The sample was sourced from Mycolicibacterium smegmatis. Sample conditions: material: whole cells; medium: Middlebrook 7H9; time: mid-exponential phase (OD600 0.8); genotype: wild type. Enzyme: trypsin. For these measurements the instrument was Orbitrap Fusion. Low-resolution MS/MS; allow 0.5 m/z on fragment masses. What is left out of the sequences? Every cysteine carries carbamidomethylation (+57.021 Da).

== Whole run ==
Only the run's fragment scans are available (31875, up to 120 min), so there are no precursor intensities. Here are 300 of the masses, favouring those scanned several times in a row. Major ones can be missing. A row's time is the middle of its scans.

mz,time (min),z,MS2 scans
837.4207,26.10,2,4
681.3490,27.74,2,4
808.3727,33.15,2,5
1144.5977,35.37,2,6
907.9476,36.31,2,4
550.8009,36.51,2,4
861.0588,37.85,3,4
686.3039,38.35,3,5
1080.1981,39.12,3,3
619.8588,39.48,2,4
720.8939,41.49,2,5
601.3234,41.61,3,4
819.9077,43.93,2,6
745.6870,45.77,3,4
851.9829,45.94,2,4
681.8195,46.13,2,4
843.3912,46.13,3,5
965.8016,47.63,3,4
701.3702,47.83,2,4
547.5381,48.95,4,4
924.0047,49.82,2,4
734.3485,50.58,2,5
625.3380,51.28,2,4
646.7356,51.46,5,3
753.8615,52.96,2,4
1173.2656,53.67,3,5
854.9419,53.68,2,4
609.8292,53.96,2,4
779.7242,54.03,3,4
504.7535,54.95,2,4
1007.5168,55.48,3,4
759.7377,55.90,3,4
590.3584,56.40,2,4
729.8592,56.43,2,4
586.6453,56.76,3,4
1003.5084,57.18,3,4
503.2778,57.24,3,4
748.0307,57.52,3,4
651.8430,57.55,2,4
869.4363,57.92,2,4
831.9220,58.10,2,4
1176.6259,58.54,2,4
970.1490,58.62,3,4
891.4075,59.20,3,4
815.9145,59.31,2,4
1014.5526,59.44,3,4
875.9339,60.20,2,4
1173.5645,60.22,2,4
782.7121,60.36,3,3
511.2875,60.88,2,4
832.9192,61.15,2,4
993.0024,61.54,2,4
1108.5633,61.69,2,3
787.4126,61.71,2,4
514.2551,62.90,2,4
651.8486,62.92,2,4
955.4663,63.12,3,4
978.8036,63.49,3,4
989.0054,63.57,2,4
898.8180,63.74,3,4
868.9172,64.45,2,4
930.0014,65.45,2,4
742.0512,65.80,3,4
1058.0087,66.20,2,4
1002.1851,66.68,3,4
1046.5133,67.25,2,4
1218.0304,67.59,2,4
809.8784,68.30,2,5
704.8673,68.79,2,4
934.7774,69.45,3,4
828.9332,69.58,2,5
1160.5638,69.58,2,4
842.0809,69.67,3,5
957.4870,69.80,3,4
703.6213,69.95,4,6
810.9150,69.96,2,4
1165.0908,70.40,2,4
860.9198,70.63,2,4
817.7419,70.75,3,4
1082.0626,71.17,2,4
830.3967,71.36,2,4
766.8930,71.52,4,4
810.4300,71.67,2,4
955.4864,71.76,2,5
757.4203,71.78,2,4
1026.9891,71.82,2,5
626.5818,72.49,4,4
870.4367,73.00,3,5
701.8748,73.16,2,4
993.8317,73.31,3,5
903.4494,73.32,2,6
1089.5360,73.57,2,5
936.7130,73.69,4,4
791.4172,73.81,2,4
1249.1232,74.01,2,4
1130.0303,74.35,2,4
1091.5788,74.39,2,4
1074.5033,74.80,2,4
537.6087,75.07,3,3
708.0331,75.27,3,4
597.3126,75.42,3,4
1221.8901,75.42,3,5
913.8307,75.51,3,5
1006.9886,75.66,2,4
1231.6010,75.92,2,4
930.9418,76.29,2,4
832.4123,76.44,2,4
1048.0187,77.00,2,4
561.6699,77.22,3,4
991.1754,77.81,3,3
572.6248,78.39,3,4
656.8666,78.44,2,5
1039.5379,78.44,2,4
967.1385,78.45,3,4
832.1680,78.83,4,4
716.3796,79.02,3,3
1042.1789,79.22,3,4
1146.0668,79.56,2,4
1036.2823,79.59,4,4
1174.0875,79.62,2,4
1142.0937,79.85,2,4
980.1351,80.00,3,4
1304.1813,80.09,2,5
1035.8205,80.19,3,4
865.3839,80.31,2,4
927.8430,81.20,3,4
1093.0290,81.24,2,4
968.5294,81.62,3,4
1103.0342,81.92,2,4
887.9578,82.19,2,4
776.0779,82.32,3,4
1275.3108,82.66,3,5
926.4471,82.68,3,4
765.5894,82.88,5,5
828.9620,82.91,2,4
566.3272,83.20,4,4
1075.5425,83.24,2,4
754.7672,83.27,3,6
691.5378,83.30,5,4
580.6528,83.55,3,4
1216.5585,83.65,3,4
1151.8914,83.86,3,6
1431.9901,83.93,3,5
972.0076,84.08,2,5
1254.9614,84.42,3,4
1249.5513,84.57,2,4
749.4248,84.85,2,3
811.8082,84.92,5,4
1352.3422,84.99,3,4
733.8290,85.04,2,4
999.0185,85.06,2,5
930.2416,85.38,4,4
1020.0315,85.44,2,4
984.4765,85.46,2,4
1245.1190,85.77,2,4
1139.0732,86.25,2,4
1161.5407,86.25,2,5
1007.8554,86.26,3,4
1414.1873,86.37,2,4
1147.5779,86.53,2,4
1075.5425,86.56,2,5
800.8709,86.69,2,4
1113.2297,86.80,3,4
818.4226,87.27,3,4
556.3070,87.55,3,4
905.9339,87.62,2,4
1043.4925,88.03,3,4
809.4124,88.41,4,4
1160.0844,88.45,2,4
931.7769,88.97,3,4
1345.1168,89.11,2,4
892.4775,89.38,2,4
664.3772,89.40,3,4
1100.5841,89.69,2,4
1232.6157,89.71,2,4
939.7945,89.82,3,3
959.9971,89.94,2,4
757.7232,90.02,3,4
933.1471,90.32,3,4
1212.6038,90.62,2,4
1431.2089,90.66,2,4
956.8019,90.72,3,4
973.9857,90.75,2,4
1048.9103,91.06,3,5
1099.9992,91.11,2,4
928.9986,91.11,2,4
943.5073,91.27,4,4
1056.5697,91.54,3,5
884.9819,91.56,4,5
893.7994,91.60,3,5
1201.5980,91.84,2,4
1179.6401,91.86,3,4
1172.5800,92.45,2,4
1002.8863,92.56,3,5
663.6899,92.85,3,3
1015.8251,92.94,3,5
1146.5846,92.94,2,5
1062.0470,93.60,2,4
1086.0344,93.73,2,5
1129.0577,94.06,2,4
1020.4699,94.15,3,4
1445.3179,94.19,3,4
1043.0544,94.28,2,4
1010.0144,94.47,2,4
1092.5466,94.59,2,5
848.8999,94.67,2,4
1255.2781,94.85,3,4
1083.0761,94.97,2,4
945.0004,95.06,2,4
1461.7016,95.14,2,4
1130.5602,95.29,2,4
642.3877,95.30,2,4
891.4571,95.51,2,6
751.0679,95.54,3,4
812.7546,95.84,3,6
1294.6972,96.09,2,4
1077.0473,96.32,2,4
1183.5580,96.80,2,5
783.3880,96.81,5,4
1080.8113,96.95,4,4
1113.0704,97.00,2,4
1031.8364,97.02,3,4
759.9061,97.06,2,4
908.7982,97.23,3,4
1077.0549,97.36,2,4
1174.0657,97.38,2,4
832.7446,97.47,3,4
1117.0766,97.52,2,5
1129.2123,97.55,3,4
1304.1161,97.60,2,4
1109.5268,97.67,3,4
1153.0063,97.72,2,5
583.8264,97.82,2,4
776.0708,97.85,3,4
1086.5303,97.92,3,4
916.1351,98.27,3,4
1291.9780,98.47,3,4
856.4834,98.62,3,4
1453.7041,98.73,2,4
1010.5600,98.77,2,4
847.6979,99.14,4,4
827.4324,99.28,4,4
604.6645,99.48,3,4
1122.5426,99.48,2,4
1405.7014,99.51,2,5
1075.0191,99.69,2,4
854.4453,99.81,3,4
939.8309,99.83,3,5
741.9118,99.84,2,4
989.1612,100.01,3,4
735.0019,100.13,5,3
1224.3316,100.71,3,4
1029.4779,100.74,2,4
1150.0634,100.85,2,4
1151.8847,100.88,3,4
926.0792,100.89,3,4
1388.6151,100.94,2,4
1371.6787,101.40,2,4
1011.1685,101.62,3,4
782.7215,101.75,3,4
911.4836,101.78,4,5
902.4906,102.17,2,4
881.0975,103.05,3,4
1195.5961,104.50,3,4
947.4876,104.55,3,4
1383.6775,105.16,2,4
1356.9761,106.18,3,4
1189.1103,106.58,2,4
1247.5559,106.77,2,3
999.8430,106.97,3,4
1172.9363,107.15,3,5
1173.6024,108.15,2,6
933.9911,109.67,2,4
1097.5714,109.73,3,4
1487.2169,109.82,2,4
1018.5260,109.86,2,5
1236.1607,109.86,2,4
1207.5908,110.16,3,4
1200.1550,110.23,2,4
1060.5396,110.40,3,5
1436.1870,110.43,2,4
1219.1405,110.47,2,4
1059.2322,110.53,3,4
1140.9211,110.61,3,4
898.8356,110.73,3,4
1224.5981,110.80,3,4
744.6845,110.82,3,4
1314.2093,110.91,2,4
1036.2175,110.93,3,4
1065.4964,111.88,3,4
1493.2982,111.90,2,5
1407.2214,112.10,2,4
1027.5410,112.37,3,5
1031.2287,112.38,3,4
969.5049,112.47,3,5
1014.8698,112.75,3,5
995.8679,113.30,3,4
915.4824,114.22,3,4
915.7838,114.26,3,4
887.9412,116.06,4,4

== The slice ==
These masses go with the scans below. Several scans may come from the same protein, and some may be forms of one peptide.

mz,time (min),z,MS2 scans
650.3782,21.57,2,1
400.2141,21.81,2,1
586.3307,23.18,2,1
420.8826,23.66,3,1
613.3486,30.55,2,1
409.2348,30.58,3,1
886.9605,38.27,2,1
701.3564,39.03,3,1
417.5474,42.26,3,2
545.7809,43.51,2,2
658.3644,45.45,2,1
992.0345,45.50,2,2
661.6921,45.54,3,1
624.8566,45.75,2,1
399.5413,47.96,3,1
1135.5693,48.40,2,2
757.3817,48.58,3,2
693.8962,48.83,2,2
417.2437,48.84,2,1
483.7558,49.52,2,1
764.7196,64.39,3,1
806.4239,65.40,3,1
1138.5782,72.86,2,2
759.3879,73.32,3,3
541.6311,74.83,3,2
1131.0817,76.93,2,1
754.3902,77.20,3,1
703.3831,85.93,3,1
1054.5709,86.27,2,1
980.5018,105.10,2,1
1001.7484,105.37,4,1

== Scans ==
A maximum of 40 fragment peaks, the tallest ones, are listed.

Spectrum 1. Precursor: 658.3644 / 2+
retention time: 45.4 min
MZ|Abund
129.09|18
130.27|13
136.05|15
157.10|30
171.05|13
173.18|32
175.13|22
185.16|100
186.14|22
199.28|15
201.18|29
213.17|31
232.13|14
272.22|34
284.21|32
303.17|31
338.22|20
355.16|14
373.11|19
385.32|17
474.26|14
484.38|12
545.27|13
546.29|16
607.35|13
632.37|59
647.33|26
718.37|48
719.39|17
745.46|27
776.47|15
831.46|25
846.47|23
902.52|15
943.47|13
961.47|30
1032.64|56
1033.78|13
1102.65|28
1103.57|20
Peptide call: LAVADTIGTTTPR
Estimated probability: 99%
Protein: 3-hydroxy-3-methylglutaryl-CoA lyase (MSMEG_2072, A0QU45)
Annotated peaks: 157.10 a2 or y1-H2O, 175.13 y1, 185.16 b2, 272.22 y2, 284.21 b3, 338.22 b4-NH3, 355.16 b4, 373.11 y3 or y7^2, 474.26 y4, 632.37 y6, 745.46 y7, 846.47 y8, 943.47 b10 or y9-H2O, 961.47 y9, 1032.64 y10, 1033.78 y10 13C

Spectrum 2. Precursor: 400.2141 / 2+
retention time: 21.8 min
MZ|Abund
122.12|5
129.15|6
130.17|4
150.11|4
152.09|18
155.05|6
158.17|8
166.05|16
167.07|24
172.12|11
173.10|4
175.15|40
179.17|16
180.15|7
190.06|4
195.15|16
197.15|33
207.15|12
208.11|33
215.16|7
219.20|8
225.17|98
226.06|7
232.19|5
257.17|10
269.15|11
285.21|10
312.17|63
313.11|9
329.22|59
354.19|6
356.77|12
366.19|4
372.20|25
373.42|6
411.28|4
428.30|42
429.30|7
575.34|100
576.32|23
Peptide call: SHFVPGR
Estimated probability: 99%
Protein: Oxidoreductase alpha (Molybdopterin) subunit (MSMEI_4549, I7FQI9)
Annotated peaks: 158.17 y1-NH3, 175.15 y1, 197.15 a2, 207.15 b2-H2O, 215.16 y2-NH3, 225.17 b2, 232.19 y2, 312.17 y3-NH3, 329.22 y3, 354.19 b3-H2O, 356.77 y6^2, 372.20 b3, 411.28 y4-NH3, 428.30 y4, 429.30 y4 13C, 575.34 y5, 576.32 y5 13C

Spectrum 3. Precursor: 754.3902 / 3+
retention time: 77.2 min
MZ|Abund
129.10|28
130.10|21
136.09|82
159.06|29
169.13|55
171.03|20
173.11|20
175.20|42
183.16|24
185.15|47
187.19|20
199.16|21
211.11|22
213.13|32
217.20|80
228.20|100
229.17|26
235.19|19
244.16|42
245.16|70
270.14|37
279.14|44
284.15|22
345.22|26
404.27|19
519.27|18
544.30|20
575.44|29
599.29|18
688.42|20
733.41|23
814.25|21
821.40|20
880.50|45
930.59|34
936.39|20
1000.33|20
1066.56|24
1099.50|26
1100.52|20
Peptide call: LVGAPPGYIGYDQGGQLTEAVR
Estimated probability: 90%
Protein: Chaperone protein ClpB (clpB, I7G296)
Annotated peaks: 136.09 Y immonium, 173.11 y3^2, 175.20 y1, 185.15 a2, 213.13 b2, 270.14 b3, 345.22 y3, 575.44 y5, 688.42 y6, 930.59 y9

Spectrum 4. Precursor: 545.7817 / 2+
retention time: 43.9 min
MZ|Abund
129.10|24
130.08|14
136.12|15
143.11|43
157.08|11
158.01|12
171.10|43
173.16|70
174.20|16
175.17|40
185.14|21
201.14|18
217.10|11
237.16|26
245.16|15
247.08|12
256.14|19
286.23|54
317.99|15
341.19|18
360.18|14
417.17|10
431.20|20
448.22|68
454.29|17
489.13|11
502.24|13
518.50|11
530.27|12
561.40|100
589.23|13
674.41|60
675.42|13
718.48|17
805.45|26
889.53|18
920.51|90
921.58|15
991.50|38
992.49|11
Peptide call: VADMLIGSER
Estimated probability: 99%
Protein: Oxidoreductase alpha (Molybdopterin) subunit (MSMEI_4549, I7FQI9)
Annotated peaks: 143.11 a2, 157.08 y1-H2O, 171.10 b2, 175.17 y1, 286.23 b3, 417.17 b4, 431.20 y4-NH3, 448.22 y4, 530.27 b5, 561.40 y5, 674.41 y6, 675.42 y6 13C, 805.45 y7, 920.51 y8, 921.58 y8 13C, 991.50 y9, 992.49 y9 13C

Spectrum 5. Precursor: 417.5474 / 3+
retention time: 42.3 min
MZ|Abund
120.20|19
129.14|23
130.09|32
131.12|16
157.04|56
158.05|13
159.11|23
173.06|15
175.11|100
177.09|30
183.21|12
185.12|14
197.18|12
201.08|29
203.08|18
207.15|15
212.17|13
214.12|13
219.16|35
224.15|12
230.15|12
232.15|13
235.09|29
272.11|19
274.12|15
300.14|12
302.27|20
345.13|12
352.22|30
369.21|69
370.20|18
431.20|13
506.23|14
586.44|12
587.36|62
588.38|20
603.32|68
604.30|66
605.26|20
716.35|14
Peptide call: SDGFQLPHPPR
Estimated probability: 99%
Protein: Oxidoreductase alpha (Molybdopterin) subunit (MSMEI_4549, I7FQI9)
Annotated peaks: 120.20 F immonium, 157.04 y1-H2O, 175.11 y1, 185.12 y3^2 or b2-H2O, 203.08 b2, 232.15 a3, 272.11 y2, 302.27 y5^2, 352.22 y3-NH3, 369.21 y3, 370.20 y3 13C, 506.23 y4, 603.32 y5, 716.35 y6

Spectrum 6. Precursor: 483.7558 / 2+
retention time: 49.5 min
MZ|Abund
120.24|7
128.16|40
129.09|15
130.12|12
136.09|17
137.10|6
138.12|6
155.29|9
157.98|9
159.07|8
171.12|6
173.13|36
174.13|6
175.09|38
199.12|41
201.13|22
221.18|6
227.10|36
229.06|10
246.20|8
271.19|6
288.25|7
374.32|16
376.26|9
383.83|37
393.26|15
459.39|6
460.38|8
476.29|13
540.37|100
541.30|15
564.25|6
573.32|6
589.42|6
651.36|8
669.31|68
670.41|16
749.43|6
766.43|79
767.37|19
Peptide call: VTPEFFAR
Estimated probability: 99%
Protein: Oxidoreductase alpha (Molybdopterin) subunit (MSMEI_4549, I7FQI9)
Annotated peaks: 120.24 F immonium, 173.13 a2, 175.09 y1, 201.13 b2, 229.06 y2-NH3, 246.20 y2, 376.26 y3-NH3, 383.83 y6^2, 393.26 y3, 540.37 y4, 541.30 y4 13C, 651.36 y5-H2O, 669.31 y5, 670.41 y5 13C, 749.43 y6-NH3, 766.43 y6, 767.37 y6 13C

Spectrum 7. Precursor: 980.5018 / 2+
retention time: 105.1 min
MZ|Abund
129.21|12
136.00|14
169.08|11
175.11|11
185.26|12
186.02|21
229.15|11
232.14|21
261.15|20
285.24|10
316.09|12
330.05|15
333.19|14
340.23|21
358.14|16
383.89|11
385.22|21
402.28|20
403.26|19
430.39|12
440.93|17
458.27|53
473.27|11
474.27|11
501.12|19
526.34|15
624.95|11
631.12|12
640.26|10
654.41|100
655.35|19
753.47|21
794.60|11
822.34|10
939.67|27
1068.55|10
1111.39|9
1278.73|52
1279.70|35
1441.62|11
Peptide call: ANFSVYPLEWVPVPEGR
Estimated probability: 99%
Protein: Oxidoreductase alpha (Molybdopterin) subunit (MSMEI_4549, I7FQI9)
Annotated peaks: 136.00 Y immonium, 169.08 b2-NH3, 175.11 y1, 186.02 b2, 232.14 y2, 316.09 b3-NH3, 333.19 b3, 402.28 b4-H2O, 458.27 y4, 631.12 y11-H2O^2, 654.41 y6, 655.35 y6 13C, 753.47 y7, 939.67 y8, 1068.55 y9, 1278.73 y11, 1279.70 y11 13C

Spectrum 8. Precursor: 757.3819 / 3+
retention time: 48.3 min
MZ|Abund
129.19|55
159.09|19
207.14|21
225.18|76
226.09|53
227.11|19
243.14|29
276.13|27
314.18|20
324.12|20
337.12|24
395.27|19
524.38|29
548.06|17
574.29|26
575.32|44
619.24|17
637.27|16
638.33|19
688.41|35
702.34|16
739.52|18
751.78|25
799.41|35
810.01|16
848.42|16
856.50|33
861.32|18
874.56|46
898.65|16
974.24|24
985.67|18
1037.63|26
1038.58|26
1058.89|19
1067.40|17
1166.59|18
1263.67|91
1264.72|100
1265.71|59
Peptide call: HSVAELQNKPEYWLSQQGR
Estimated probability: 99%
Protein: Oxidoreductase alpha (Molybdopterin) subunit (MSMEI_4549, I7FQI9)
Annotated peaks: 159.09 W immonium, 207.14 b2-H2O, 225.18 b2, 324.12 b3, 395.27 b4, 524.38 b5, 575.32 y5, 637.27 b6, 688.41 y6, 751.78 precursor-H2O^3, 848.42 b14^2, 856.50 y7-H2O, 874.56 y7, 974.24 y16^2, 1037.63 y8, 1067.40 y18^2, 1166.59 y9, 1263.67 y10

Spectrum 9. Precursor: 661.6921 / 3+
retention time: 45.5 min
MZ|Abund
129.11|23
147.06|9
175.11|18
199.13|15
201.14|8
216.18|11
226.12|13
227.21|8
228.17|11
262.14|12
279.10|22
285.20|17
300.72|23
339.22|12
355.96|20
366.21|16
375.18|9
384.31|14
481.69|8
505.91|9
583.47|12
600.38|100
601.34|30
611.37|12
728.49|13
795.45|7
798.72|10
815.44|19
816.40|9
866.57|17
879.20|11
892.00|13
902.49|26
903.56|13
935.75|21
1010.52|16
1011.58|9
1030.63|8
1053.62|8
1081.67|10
Peptide call: LLDRLPSASGASSQPQLSR
Estimated probability: 99%
Protein: Chaperone protein ClpB (clpB, I7G296)
Annotated peaks: 175.11 y1, 199.13 a2, 227.21 b2, 262.14 y2, 300.72 y5^2, 375.18 y3, 505.91 b10^2, 600.38 y5, 601.34 y5 13C, 611.37 b5, 728.49 y6, 795.45 b7, 815.44 y7, 816.40 y7 13C, 866.57 b8, 879.20 y17^2, 902.49 y8, 903.56 y8 13C, 935.75 y18^2, 1010.52 b10, 1011.58 b10 13C, 1030.63 y10, 1053.62 a11, 1081.67 b11

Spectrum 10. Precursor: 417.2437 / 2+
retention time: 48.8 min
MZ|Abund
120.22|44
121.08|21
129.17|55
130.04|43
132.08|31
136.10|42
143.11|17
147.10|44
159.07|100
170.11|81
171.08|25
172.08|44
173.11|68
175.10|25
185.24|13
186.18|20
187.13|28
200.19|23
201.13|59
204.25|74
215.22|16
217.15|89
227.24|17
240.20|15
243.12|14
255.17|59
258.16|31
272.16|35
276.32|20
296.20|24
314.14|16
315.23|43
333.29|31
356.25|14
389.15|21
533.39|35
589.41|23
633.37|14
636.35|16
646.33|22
Peptide call: MLSILEK
Estimated probability: 95%
Protein: Oxidoreductase alpha (Molybdopterin) subunit (MSMEI_4549, I7FQI9)
Annotated peaks: 129.17 y1-H2O, 147.10 y1, 217.15 a2, 227.24 b2-H2O, 276.32 y2, 314.14 b3-H2O, 389.15 y3, 589.41 y5

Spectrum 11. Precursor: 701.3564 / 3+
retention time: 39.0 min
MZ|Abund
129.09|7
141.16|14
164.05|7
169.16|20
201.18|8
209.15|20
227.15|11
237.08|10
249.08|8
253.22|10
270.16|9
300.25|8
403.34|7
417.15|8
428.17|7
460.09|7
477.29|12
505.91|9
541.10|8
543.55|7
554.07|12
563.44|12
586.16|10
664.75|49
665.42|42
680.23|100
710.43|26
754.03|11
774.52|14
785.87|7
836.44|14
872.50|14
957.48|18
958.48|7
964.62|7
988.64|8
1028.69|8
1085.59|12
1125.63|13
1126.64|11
Peptide call: LRM[Oxidation]EIDSRPVEIDEVER
Estimated probability: 99%
Protein: Chaperone protein ClpB (clpB, I7G296)
Annotated peaks: 209.15 b3^2, 253.22 b2-NH3, 270.16 b2, 403.34 y3, 417.15 b3, 543.55 y9^2, 664.75 y11^2, 774.52 b6, 785.87 b13^2, 872.50 y7-NH3, 964.62 b16^2, 988.64 y8, 1085.59 y9

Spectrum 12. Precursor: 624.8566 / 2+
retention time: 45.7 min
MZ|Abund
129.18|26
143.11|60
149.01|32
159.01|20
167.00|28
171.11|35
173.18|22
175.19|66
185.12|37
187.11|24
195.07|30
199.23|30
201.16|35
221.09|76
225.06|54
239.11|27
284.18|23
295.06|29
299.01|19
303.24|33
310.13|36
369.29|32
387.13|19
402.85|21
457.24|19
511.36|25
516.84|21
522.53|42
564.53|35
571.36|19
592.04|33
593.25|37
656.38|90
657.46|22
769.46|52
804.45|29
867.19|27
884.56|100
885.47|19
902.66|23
Peptide call: AVGHDLPSALLR
Estimated probability: 99%
Protein: 3-hydroxy-3-methylglutaryl-CoA lyase (MSMEG_2072, A0QU45)
Annotated peaks: 143.11 a2, 171.11 b2, 175.19 y1, 511.36 y9^2, 593.25 b6, 656.38 y6, 657.46 y6 13C, 769.46 y7, 884.56 y8, 885.47 y8 13C

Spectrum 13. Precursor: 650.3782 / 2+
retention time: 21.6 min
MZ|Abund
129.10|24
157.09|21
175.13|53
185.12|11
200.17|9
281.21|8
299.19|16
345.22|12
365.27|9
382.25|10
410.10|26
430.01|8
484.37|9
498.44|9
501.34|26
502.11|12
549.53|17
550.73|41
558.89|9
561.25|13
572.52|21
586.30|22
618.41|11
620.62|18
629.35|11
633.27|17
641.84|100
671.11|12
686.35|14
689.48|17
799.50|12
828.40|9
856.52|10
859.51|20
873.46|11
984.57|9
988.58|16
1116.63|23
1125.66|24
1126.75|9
Peptide call: KAVQAVSDAVRR
Estimated probability: 99%
Protein: Chaperone protein ClpB (clpB, I7G296)
Annotated peaks: 157.09 y1-H2O, 175.13 y1, 200.17 b2, 281.21 b3-H2O, 299.19 b3, 484.37 y4-NH3, 498.44 b5, 501.34 y4, 550.73 y10^2, 586.30 y11^2, 641.84 precursor-H2O^2, 686.35 y6-NH3, 799.50 b8, 856.52 y8-NH3, 873.46 y8, 984.57 y9-NH3, 1125.66 b11, 1126.75 b11 13C

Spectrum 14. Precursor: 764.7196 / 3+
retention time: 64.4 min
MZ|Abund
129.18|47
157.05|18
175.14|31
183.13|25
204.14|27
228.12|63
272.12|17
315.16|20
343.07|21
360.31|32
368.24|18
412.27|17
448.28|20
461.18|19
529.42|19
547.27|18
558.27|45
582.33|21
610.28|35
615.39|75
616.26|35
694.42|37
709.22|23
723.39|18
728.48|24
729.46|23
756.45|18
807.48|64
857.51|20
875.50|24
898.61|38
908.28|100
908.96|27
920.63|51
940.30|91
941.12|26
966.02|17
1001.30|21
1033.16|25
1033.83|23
Peptide call: AGVADPNRPTGSFM[Oxidation]FLGPTGVGK
Estimated probability: 99%
Protein: Chaperone protein ClpB (clpB, I7G296)
Annotated peaks: 129.18 b2, 204.14 y2, 228.12 b3, 360.31 y4, 461.18 y5, 558.27 y6, 615.39 y7, 616.26 y7 13C, 709.22 b14^2, 728.48 y8, 756.45 y15^2, 857.51 y9-H2O, 875.50 y9, 940.30 y18^2, 1033.16 y20^2

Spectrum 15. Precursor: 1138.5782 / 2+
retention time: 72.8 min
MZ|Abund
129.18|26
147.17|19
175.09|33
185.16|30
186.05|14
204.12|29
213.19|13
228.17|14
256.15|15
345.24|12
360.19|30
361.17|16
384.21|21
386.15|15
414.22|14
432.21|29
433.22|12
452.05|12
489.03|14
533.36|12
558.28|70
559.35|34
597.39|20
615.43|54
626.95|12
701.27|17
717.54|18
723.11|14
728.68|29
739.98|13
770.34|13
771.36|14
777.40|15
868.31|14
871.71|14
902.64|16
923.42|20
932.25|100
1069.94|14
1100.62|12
Relative to scan 14, the neutral mass is about 16.00 Da lighter. The peaks in common include that scan's b3, y2, y4, y6, y7 and y8. Shifted by that mass, divided by the ion's charge: that scan's y18^2 to 932.25.
Peptide call: AGVADPNRPTGSFMFLGPTGVGK
Estimated probability: 90%
Protein: Chaperone protein ClpB (clpB, I7G296)
Annotated peaks: 129.18 b2 or y1-H2O, 147.17 y1, 204.12 y2, 228.17 b3, 360.19 y4, 386.15 a5, 414.22 b5, 558.28 y6, 559.35 y6 13C, 597.39 a7 or y7-H2O, 615.43 y7, 728.68 y8, 932.25 y18^2

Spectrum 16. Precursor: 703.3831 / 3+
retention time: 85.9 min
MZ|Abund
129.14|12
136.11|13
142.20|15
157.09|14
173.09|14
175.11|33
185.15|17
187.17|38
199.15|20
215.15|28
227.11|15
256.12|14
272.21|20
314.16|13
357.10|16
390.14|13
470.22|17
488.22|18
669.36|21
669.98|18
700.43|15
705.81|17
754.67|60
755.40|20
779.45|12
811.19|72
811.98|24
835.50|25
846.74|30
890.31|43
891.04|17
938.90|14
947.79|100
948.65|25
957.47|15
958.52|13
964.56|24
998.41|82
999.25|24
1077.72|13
Peptide call: ITDSALVAAATLSDRYITAR
Estimated probability: 99%
Protein: Chaperone protein ClpB (clpB, I7G296)
Annotated peaks: 136.11 Y immonium, 157.09 y1-H2O, 175.11 y1, 187.17 a2, 215.15 b2, 390.14 y6^2, 470.22 b5-H2O or y13^3, 488.22 b5, 669.36 y12^2, 700.43 b7, 754.67 y14^2, 779.45 y6, 811.19 y15^2, 846.74 y16^2, 890.31 y17^2, 947.79 y18^2, 964.56 y8-NH3, 998.41 y19^2

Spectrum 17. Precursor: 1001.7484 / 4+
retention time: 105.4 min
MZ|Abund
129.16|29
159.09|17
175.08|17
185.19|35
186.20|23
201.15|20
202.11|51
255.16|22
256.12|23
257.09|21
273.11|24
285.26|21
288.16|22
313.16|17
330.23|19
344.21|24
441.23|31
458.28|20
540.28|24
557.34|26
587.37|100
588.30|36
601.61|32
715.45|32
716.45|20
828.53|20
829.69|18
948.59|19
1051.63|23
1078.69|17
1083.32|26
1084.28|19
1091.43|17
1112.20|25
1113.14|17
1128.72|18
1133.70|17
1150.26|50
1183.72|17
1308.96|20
Peptide call: NSAGQVITFIDELHTIVGAGATGESAM[Oxidation]DAGNMIKPMLAR isolated at M+1
Estimated probability: 85%
Protein: Chaperone protein ClpB (clpB, I7G296)
Annotated peaks: 175.08 y1, 202.11 b2, 255.16 b3-H2O, 256.12 b3-NH3, 273.11 b3, 313.16 b4-NH3, 330.23 b4, 441.23 b5-NH3, 458.28 b5, 540.28 b6-NH3, 557.34 b6, 587.37 y5, 588.30 y5 13C, 601.61 y11^2, 715.45 y6, 716.45 y6 13C, 828.53 y7, 948.59 b18^2, 1083.32 y22^2, 1112.20 y32^3, 1183.72 y11-H2O

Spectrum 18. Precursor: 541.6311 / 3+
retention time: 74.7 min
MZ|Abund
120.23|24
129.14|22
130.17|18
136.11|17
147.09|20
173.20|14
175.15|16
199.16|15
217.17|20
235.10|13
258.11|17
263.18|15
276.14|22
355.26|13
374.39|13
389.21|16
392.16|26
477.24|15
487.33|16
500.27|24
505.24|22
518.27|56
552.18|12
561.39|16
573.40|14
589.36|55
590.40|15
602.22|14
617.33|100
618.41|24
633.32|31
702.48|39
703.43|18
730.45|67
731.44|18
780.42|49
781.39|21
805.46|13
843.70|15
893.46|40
Peptide call: RPYTVILFDEIEK
Estimated probability: 99%
Protein: Chaperone protein ClpB (clpB, I7G296)
Annotated peaks: 129.14 a1 or y1-H2O, 136.11 Y immonium, 147.09 y1, 258.11 y2-H2O, 276.14 y2, 389.21 y3, 500.27 b4-H2O or y4-H2O, 518.27 y4 or b4, 589.36 a5, 617.33 b5, 618.41 b5 13C, 633.32 y5, 730.45 b6, 731.44 b6 13C, 780.42 y6, 781.39 y6 13C, 893.46 y7

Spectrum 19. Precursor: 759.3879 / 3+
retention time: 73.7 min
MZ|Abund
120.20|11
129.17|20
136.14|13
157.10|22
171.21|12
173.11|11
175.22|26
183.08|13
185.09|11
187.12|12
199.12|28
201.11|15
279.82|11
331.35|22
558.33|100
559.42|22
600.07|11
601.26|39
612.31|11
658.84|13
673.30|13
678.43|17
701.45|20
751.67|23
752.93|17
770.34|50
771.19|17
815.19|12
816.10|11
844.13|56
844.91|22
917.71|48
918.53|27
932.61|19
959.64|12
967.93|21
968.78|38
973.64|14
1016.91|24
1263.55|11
Peptide call: VGSPTFGQWDAVLLDDKDRR isolated at M+1
Estimated probability: 90%
Protein: dTDP-4-dehydrorhamnose 3,5-epimerase (rmlC, A0QSK5)
Annotated peaks: 120.20 F immonium, 129.17 a2, 157.10 b2, 171.21 b4^2, 175.22 y1, 331.35 y2, 601.26 y10^2, 612.31 y15^3, 658.84 y11^2, 678.43 y17^3, 751.67 y12^2, 844.13 y14^2, 917.71 y7 or y15^2, 932.61 a9, 967.93 y16^2, 1016.91 y17^2

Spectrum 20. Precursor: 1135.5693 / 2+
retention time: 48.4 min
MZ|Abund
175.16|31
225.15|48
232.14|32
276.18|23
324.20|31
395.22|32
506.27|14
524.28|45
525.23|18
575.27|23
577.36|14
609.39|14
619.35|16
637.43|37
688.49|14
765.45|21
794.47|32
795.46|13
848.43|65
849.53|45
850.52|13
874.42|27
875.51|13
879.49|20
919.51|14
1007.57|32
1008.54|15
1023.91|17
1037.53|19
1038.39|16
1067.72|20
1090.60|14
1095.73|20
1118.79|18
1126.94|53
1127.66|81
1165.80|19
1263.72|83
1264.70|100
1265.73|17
Same neutral mass as scan 8, at another charge and at about the same time. Recurring here: scan 8's b5, b6, b14^2, y5, y6, y7, y8 and y10.
Peptide call: HSVAELQNKPEYWLSQQGR
Estimated probability: 99%
Protein: Oxidoreductase alpha (Molybdopterin) subunit (MSMEI_4549, I7FQI9)
Annotated peaks: 175.16 y1, 225.15 b2, 232.14 y2, 324.20 b3, 395.22 b4, 506.27 b5-H2O, 524.28 b5, 525.23 b5 13C, 575.27 y5, 609.39 a6, 619.35 b6-H2O, 637.43 b6, 688.49 y6, 765.45 b7, 848.43 b14^2, 874.42 y7, 875.51 y7 13C, 879.49 b8, 1007.57 b9, 1008.54 b9 13C, 1023.91 y17^2, 1037.53 y8, 1038.39 y8 13C, 1126.94 precursor-H2O^2, 1263.72 y10

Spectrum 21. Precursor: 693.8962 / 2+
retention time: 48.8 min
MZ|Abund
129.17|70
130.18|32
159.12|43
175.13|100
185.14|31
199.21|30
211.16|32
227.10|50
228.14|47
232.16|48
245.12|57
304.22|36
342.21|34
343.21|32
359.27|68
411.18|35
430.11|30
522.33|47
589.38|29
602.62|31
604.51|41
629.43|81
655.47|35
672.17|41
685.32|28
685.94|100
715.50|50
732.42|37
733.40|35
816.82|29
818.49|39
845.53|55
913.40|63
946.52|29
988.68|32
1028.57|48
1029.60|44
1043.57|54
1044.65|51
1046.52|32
Peptide call: RVVFVNPTDIAR
Estimated probability: 90%
Protein: Oxidoreductase alpha (Molybdopterin) subunit (MSMEI_4549, I7FQI9)
Annotated peaks: 129.17 a1, 175.13 y1, 359.27 y3, 715.50 b6, 1028.57 b9

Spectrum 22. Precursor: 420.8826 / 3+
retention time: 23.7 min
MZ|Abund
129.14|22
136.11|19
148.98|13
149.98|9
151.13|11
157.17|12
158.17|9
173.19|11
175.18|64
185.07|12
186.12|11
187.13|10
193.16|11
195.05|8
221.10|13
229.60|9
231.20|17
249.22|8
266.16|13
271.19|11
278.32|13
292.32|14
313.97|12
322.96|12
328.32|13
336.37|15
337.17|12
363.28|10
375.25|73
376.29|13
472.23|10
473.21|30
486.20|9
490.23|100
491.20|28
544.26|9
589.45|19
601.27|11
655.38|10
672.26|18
Peptide call: KHGYDAVDSIR
Estimated probability: 99%
Protein: Oxidoreductase alpha (Molybdopterin) subunit (MSMEI_4549, I7FQI9)
Annotated peaks: 136.11 Y immonium, 175.18 y1, 266.16 b2, 271.19 y2-NH3, 292.32 b5-H2O^2, 375.25 y3, 376.29 y3 13C, 472.23 y4-H2O, 473.21 y4-NH3, 486.20 b4, 490.23 y4, 491.20 y4 13C, 544.26 b10^2, 589.45 y5, 601.27 b5, 672.26 b6

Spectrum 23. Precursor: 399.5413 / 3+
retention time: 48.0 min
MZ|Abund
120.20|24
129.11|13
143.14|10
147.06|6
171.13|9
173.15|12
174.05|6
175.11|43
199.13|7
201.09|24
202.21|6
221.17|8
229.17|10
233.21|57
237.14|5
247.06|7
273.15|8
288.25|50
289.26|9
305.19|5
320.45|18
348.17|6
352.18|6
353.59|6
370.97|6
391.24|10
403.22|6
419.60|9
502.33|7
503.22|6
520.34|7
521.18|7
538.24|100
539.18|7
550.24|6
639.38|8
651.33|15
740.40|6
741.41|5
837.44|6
Peptide call: MDLPTHVDIR
Estimated probability: 99%
Protein: 3-hydroxy-3-methylglutaryl-CoA lyase (MSMEG_2072, A0QU45)
Annotated peaks: 175.11 y1, 229.17 b2-H2O or b4^2, 247.06 b2, 288.25 y2, 320.45 y5^2, 348.17 b6^2, 370.97 y6^2, 403.22 y3, 419.60 y7^2, 502.33 y4, 639.38 y5, 740.40 y6, 837.44 y7

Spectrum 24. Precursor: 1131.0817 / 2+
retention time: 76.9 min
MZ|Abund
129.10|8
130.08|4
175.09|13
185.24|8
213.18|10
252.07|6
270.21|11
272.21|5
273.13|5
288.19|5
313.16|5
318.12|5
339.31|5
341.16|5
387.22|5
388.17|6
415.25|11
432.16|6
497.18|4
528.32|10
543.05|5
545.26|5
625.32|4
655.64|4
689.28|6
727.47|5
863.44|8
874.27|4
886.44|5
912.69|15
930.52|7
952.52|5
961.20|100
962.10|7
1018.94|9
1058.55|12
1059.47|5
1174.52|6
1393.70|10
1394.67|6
Same neutral mass as scan 3, in a different charge state and at about the same time. Recurring here: that scan's b2, b3, y1 and y9.
Peptide call: LVGAPPGYIGYDQGGQLTEAVR
Estimated probability: 90%
Protein: Chaperone protein ClpB (clpB, I7G296)
Annotated peaks: 175.09 y1, 185.24 a2, 213.18 b2, 252.07 b3-H2O, 270.21 b3, 313.16 a4, 341.16 b4, 727.47 a8, 912.69 y17^2, 930.52 y9, 961.20 y18^2, 1058.55 y10, 1059.47 y10 13C, 1393.70 y13, 1394.67 y13 13C

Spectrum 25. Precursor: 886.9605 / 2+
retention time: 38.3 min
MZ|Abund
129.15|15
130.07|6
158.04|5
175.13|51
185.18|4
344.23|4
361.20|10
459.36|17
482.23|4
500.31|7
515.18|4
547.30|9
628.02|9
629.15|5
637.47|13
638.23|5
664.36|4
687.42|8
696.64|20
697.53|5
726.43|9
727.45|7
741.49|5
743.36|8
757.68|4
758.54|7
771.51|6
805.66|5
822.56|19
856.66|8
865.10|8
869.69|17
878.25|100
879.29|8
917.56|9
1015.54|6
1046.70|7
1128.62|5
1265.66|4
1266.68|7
Peptide call: ELKEQLDTLRGEADR
Estimated probability: 99%
Protein: Chaperone protein ClpB (clpB, I7G296)
Annotated peaks: 158.04 y1-NH3, 175.13 y1, 344.23 y3-NH3, 361.20 y3, 459.36 y8^2, 482.23 b4-H2O, 500.31 b4, 547.30 y5, 637.47 y11^2, 741.49 b6, 822.56 y14^2, 856.66 b7, 878.25 precursor-H2O^2, 917.56 y8, 1015.54 y9-NH3, 1128.62 y10-NH3, 1265.66 b11-H2O, 1266.68 b11-NH3

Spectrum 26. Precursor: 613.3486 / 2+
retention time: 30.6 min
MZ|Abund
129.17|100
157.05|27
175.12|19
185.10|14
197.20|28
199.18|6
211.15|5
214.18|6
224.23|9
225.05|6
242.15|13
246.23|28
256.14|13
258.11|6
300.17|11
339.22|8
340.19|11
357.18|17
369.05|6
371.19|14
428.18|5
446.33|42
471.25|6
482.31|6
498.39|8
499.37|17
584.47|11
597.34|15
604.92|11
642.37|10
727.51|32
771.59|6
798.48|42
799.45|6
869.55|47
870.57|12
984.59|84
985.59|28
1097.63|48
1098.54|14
Peptide call: KLDAALPAAEAR
Estimated probability: 99%
Protein: Chaperone protein ClpB (clpB, I7G296)
Annotated peaks: 175.12 y1, 214.18 a2, 224.23 b2-H2O, 242.15 b2, 246.23 y2, 339.22 b3-H2O, 340.19 b3-NH3, 357.18 b3, 446.33 y4, 471.25 a5, 482.31 b5-NH3, 499.37 b5, 584.47 a6, 597.34 y6-NH3, 727.51 y7, 798.48 y8, 799.45 y8 13C, 869.55 y9, 870.57 y9 13C, 984.59 y10, 985.59 y10 13C, 1097.63 y11, 1098.54 y11 13C

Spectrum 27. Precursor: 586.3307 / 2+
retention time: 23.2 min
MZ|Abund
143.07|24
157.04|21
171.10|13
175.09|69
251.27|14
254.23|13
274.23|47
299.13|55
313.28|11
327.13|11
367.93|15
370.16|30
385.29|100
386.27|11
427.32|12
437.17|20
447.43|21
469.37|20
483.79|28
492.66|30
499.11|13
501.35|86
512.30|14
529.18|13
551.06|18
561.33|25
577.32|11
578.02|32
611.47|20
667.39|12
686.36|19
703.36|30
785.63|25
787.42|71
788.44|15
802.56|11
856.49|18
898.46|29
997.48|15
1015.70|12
Relative to scan 13, this peptide measures about 128.10 Da lighter. Recurring here: that scan's y1 and y10^2. Moved by the same mass: scan 13's b3 to 171.10 (b2 here), b5 to 370.16 (b4 here), b11 to 997.48 (b10 here).
Peptide call: AVQAVSDAVRR
Estimated probability: 99%
Protein: Chaperone protein ClpB (clpB, I7G296)
Annotated peaks: 143.07 a2, 157.04 y1-H2O, 171.10 b2, 175.09 y1, 299.13 b3, 313.28 y2-H2O, 370.16 b4, 437.17 y8^2, 469.37 b5, 501.35 y4 or y9^2, 551.06 y10^2, 577.32 precursor-H2O^2, 686.36 y6-NH3, 703.36 y6, 802.56 y7, 997.48 b10

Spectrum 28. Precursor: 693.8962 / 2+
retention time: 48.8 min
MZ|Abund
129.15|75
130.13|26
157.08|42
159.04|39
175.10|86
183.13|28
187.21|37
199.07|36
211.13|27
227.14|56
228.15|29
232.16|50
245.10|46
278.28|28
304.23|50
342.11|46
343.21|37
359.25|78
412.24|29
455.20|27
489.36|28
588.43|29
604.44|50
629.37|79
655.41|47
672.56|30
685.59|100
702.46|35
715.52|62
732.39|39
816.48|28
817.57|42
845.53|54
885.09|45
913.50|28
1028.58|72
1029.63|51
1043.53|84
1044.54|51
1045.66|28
Same precursor as scan 21 and at about the same time. The peaks in common include that scan's b6, b9, y1 and y3.
Peptide call: RVVFVNPTDIAR
Estimated probability: 90%
Protein: Oxidoreductase alpha (Molybdopterin) subunit (MSMEI_4549, I7FQI9)
Annotated peaks: 129.15 a1, 157.08 y1-H2O, 175.10 y1, 359.25 y3, 672.56 y6, 715.52 b6, 913.50 b8, 1028.58 b9, 1029.63 b9 13C

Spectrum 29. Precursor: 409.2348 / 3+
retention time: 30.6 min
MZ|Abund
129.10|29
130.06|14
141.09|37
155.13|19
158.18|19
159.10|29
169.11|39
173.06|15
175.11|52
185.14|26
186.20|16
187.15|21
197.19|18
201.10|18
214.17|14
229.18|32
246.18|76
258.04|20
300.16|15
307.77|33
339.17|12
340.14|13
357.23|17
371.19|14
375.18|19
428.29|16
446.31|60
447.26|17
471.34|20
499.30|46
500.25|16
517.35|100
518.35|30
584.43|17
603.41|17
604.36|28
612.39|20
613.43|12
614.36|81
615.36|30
Same neutral mass as scan 26, in a different charge state and at about the same time. The peaks in common include scan 26's b3, b5, y1, y2 and y4.
Peptide call: KLDAALPAAEAR
Estimated probability: 99%
Protein: Chaperone protein ClpB (clpB, I7G296)
Annotated peaks: 175.11 y1, 214.17 a2, 246.18 y2, 307.77 y6^2, 357.23 b3, 375.18 y3, 428.29 b4, 446.31 y4, 447.26 y4 13C, 471.34 a5, 499.30 b5, 517.35 y5, 518.35 y5 13C, 612.39 b6, 614.36 y6, 615.36 y6 13C

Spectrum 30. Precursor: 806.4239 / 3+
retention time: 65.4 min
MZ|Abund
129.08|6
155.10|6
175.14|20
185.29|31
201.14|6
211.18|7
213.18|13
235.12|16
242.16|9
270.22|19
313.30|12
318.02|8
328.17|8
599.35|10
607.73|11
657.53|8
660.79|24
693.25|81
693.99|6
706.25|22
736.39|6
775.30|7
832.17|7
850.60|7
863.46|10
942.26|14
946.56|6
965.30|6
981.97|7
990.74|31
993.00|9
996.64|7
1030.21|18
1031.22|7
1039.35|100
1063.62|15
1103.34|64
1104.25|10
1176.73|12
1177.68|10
Relative to scan 24, the neutral mass is about 156.10 Da heavier. Recurring here: that scan's b2, b3 and y1. Moved by the same mass, divided by the ion's charge: that scan's y17^2 to 990.74 (y18^2 here), y18^2 to 1039.35 (y19^2 here).
Peptide call: LVGAPPGYIGYDQGGQLTEAVRR
Estimated probability: 90%
Protein: Chaperone protein ClpB (clpB, I7G296)
Annotated peaks: 175.14 y1, 185.29 a2, 213.18 b2, 242.16 a3, 270.22 b3, 313.30 y2-H2O or a4, 607.73 y11^2, 657.53 b13-H2O^2, 660.79 y18^3, 693.25 y19^3, 775.30 y14^2, 832.17 y15^2, 850.60 b9-H2O, 942.26 y17^2, 990.74 y18^2, 1030.21 y19-H2O^2, 1039.35 y19^2, 1103.34 y21^2

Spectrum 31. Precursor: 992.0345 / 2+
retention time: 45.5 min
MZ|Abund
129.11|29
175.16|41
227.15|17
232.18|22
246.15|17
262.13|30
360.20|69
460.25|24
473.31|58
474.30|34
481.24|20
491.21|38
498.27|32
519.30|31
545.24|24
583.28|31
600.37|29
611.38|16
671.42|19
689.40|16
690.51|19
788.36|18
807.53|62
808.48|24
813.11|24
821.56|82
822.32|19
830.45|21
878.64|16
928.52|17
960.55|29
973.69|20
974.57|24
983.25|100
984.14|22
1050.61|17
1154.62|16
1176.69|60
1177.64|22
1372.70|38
The same neutral mass as scan 9, in a different charge state and at about the same time. Recurring here: that scan's b2, b5, y1, y2 and y5.
Peptide call: LLDRLPSASGASSQPQLSR
Estimated probability: 90%
Protein: Chaperone protein ClpB (clpB, I7G296)
Annotated peaks: 175.16 y1, 227.15 b2, 262.13 y2, 481.24 b4-NH3, 498.27 b4, 600.37 y5, 611.38 b5, 690.51 b6-H2O, 821.56 y16^2, 973.69 y9, 983.25 precursor-H2O^2, 1372.70 y14

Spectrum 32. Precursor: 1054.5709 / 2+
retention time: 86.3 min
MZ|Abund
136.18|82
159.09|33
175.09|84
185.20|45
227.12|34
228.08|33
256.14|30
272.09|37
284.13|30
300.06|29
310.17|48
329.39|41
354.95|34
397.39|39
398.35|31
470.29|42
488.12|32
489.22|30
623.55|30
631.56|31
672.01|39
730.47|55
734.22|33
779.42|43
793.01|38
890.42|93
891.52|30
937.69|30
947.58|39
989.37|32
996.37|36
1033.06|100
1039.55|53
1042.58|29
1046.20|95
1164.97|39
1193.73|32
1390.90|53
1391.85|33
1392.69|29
Same neutral mass as scan 16, in a different charge state and at about the same time. The peaks in common include that scan's b5, y1, y6 and y18^2.
Peptide call: ITDSALVAAATLSDRYITAR
Estimated probability: 90%
Protein: Chaperone protein ClpB (clpB, I7G296)
Annotated peaks: 136.18 Y immonium, 175.09 y1, 470.29 b5-H2O, 488.12 b5, 623.55 y5, 779.42 y6, 947.58 y18^2

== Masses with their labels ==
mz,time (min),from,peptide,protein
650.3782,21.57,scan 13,KAVQAVSDAVRR,clpB
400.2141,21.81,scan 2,SHFVPGR,Oxidoreductase alpha (Molybdopterin) subunit (I7FQI9)
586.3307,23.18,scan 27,AVQAVSDAVRR,clpB
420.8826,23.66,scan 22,KHGYDAVDSIR,Oxidoreductase alpha (Molybdopterin) subunit (I7FQI9)
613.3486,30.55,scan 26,KLDAALPAAEAR,clpB
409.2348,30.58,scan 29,KLDAALPAAEAR,clpB
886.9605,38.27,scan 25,ELKEQLDTLRGEADR,clpB
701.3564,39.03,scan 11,LRM[Oxidation]EIDSRPVEIDEVER,clpB
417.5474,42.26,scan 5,SDGFQLPHPPR,Oxidoreductase alpha (Molybdopterin) subunit (I7FQI9)
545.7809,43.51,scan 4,VADMLIGSER,Oxidoreductase alpha (Molybdopterin) subunit (I7FQI9)
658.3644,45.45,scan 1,LAVADTIGTTTPR,3-hydroxy-3-methylglutaryl-CoA lyase (A0QU45)
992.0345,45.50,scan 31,LLDRLPSASGASSQPQLSR,clpB
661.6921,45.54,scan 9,LLDRLPSASGASSQPQLSR,clpB
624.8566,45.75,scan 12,AVGHDLPSALLR,3-hydroxy-3-methylglutaryl-CoA lyase (A0QU45)
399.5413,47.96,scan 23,MDLPTHVDIR,3-hydroxy-3-methylglutaryl-CoA lyase (A0QU45)
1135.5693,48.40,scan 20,HSVAELQNKPEYWLSQQGR,Oxidoreductase alpha (Molybdopterin) subunit (I7FQI9)
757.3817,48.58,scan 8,HSVAELQNKPEYWLSQQGR,Oxidoreductase alpha (Molybdopterin) subunit (I7FQI9)
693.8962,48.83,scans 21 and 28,RVVFVNPTDIAR,Oxidoreductase alpha (Molybdopterin) subunit (I7FQI9)
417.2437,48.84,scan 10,MLSILEK,Oxidoreductase alpha (Molybdopterin) subunit (I7FQI9)
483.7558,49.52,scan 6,VTPEFFAR,Oxidoreductase alpha (Molybdopterin) subunit (I7FQI9)
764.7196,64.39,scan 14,AGVADPNRPTGSFM[Oxidation]FLGPTGVGK,clpB
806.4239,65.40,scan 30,LVGAPPGYIGYDQGGQLTEAVRR,clpB
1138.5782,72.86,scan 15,AGVADPNRPTGSFMFLGPTGVGK,clpB
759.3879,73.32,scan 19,VGSPTFGQWDAVLLDDKDRR isolated at M+1,rmlC
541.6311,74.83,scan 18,RPYTVILFDEIEK,clpB
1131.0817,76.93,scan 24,LVGAPPGYIGYDQGGQLTEAVR,clpB
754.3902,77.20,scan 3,LVGAPPGYIGYDQGGQLTEAVR,clpB
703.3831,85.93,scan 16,ITDSALVAAATLSDRYITAR,clpB
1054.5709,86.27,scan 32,ITDSALVAAATLSDRYITAR,clpB
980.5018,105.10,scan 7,ANFSVYPLEWVPVPEGR,Oxidoreductase alpha (Molybdopterin) subunit (I7FQI9)
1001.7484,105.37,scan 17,NSAGQVITFIDELHTIVGAGATGESAM[Oxidation]DAGNMIKPMLAR isolated at M+1,clpB

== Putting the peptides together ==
- Scans 1, 12 and 23: 3 peptides of 3-hydroxy-3-methylglutaryl-CoA lyase (MSMEG_2072, A0QU45). These scans cover residues 1-10, 173-185 and 282-293 of its 300 residues.
- Scans 2, 4, 5, 6, 7, 8, 10, 20, 21, 22 and 28: 9 peptides of Oxidoreductase alpha (Molybdopterin) subunit (MSMEI_4549, I7FQI9). These scans cover residues 102-128, 246-252, 366-375, 454-464, 511-517, 617-627, 639-655 and 686-697 of its 774 residues.
- Scans 3, 9, 11, 13, 14, 15, 16, 17, 18, 24, 25, 26, 27, 29, 30, 31 and 32: 12 peptides of Chaperone protein ClpB (clpB, I7G296). These scans cover residues 67-85, 268-306, 366-385, 402-418, 475-489, 513-524, 577-588, 591-613 and 648-683 of its 848 residues.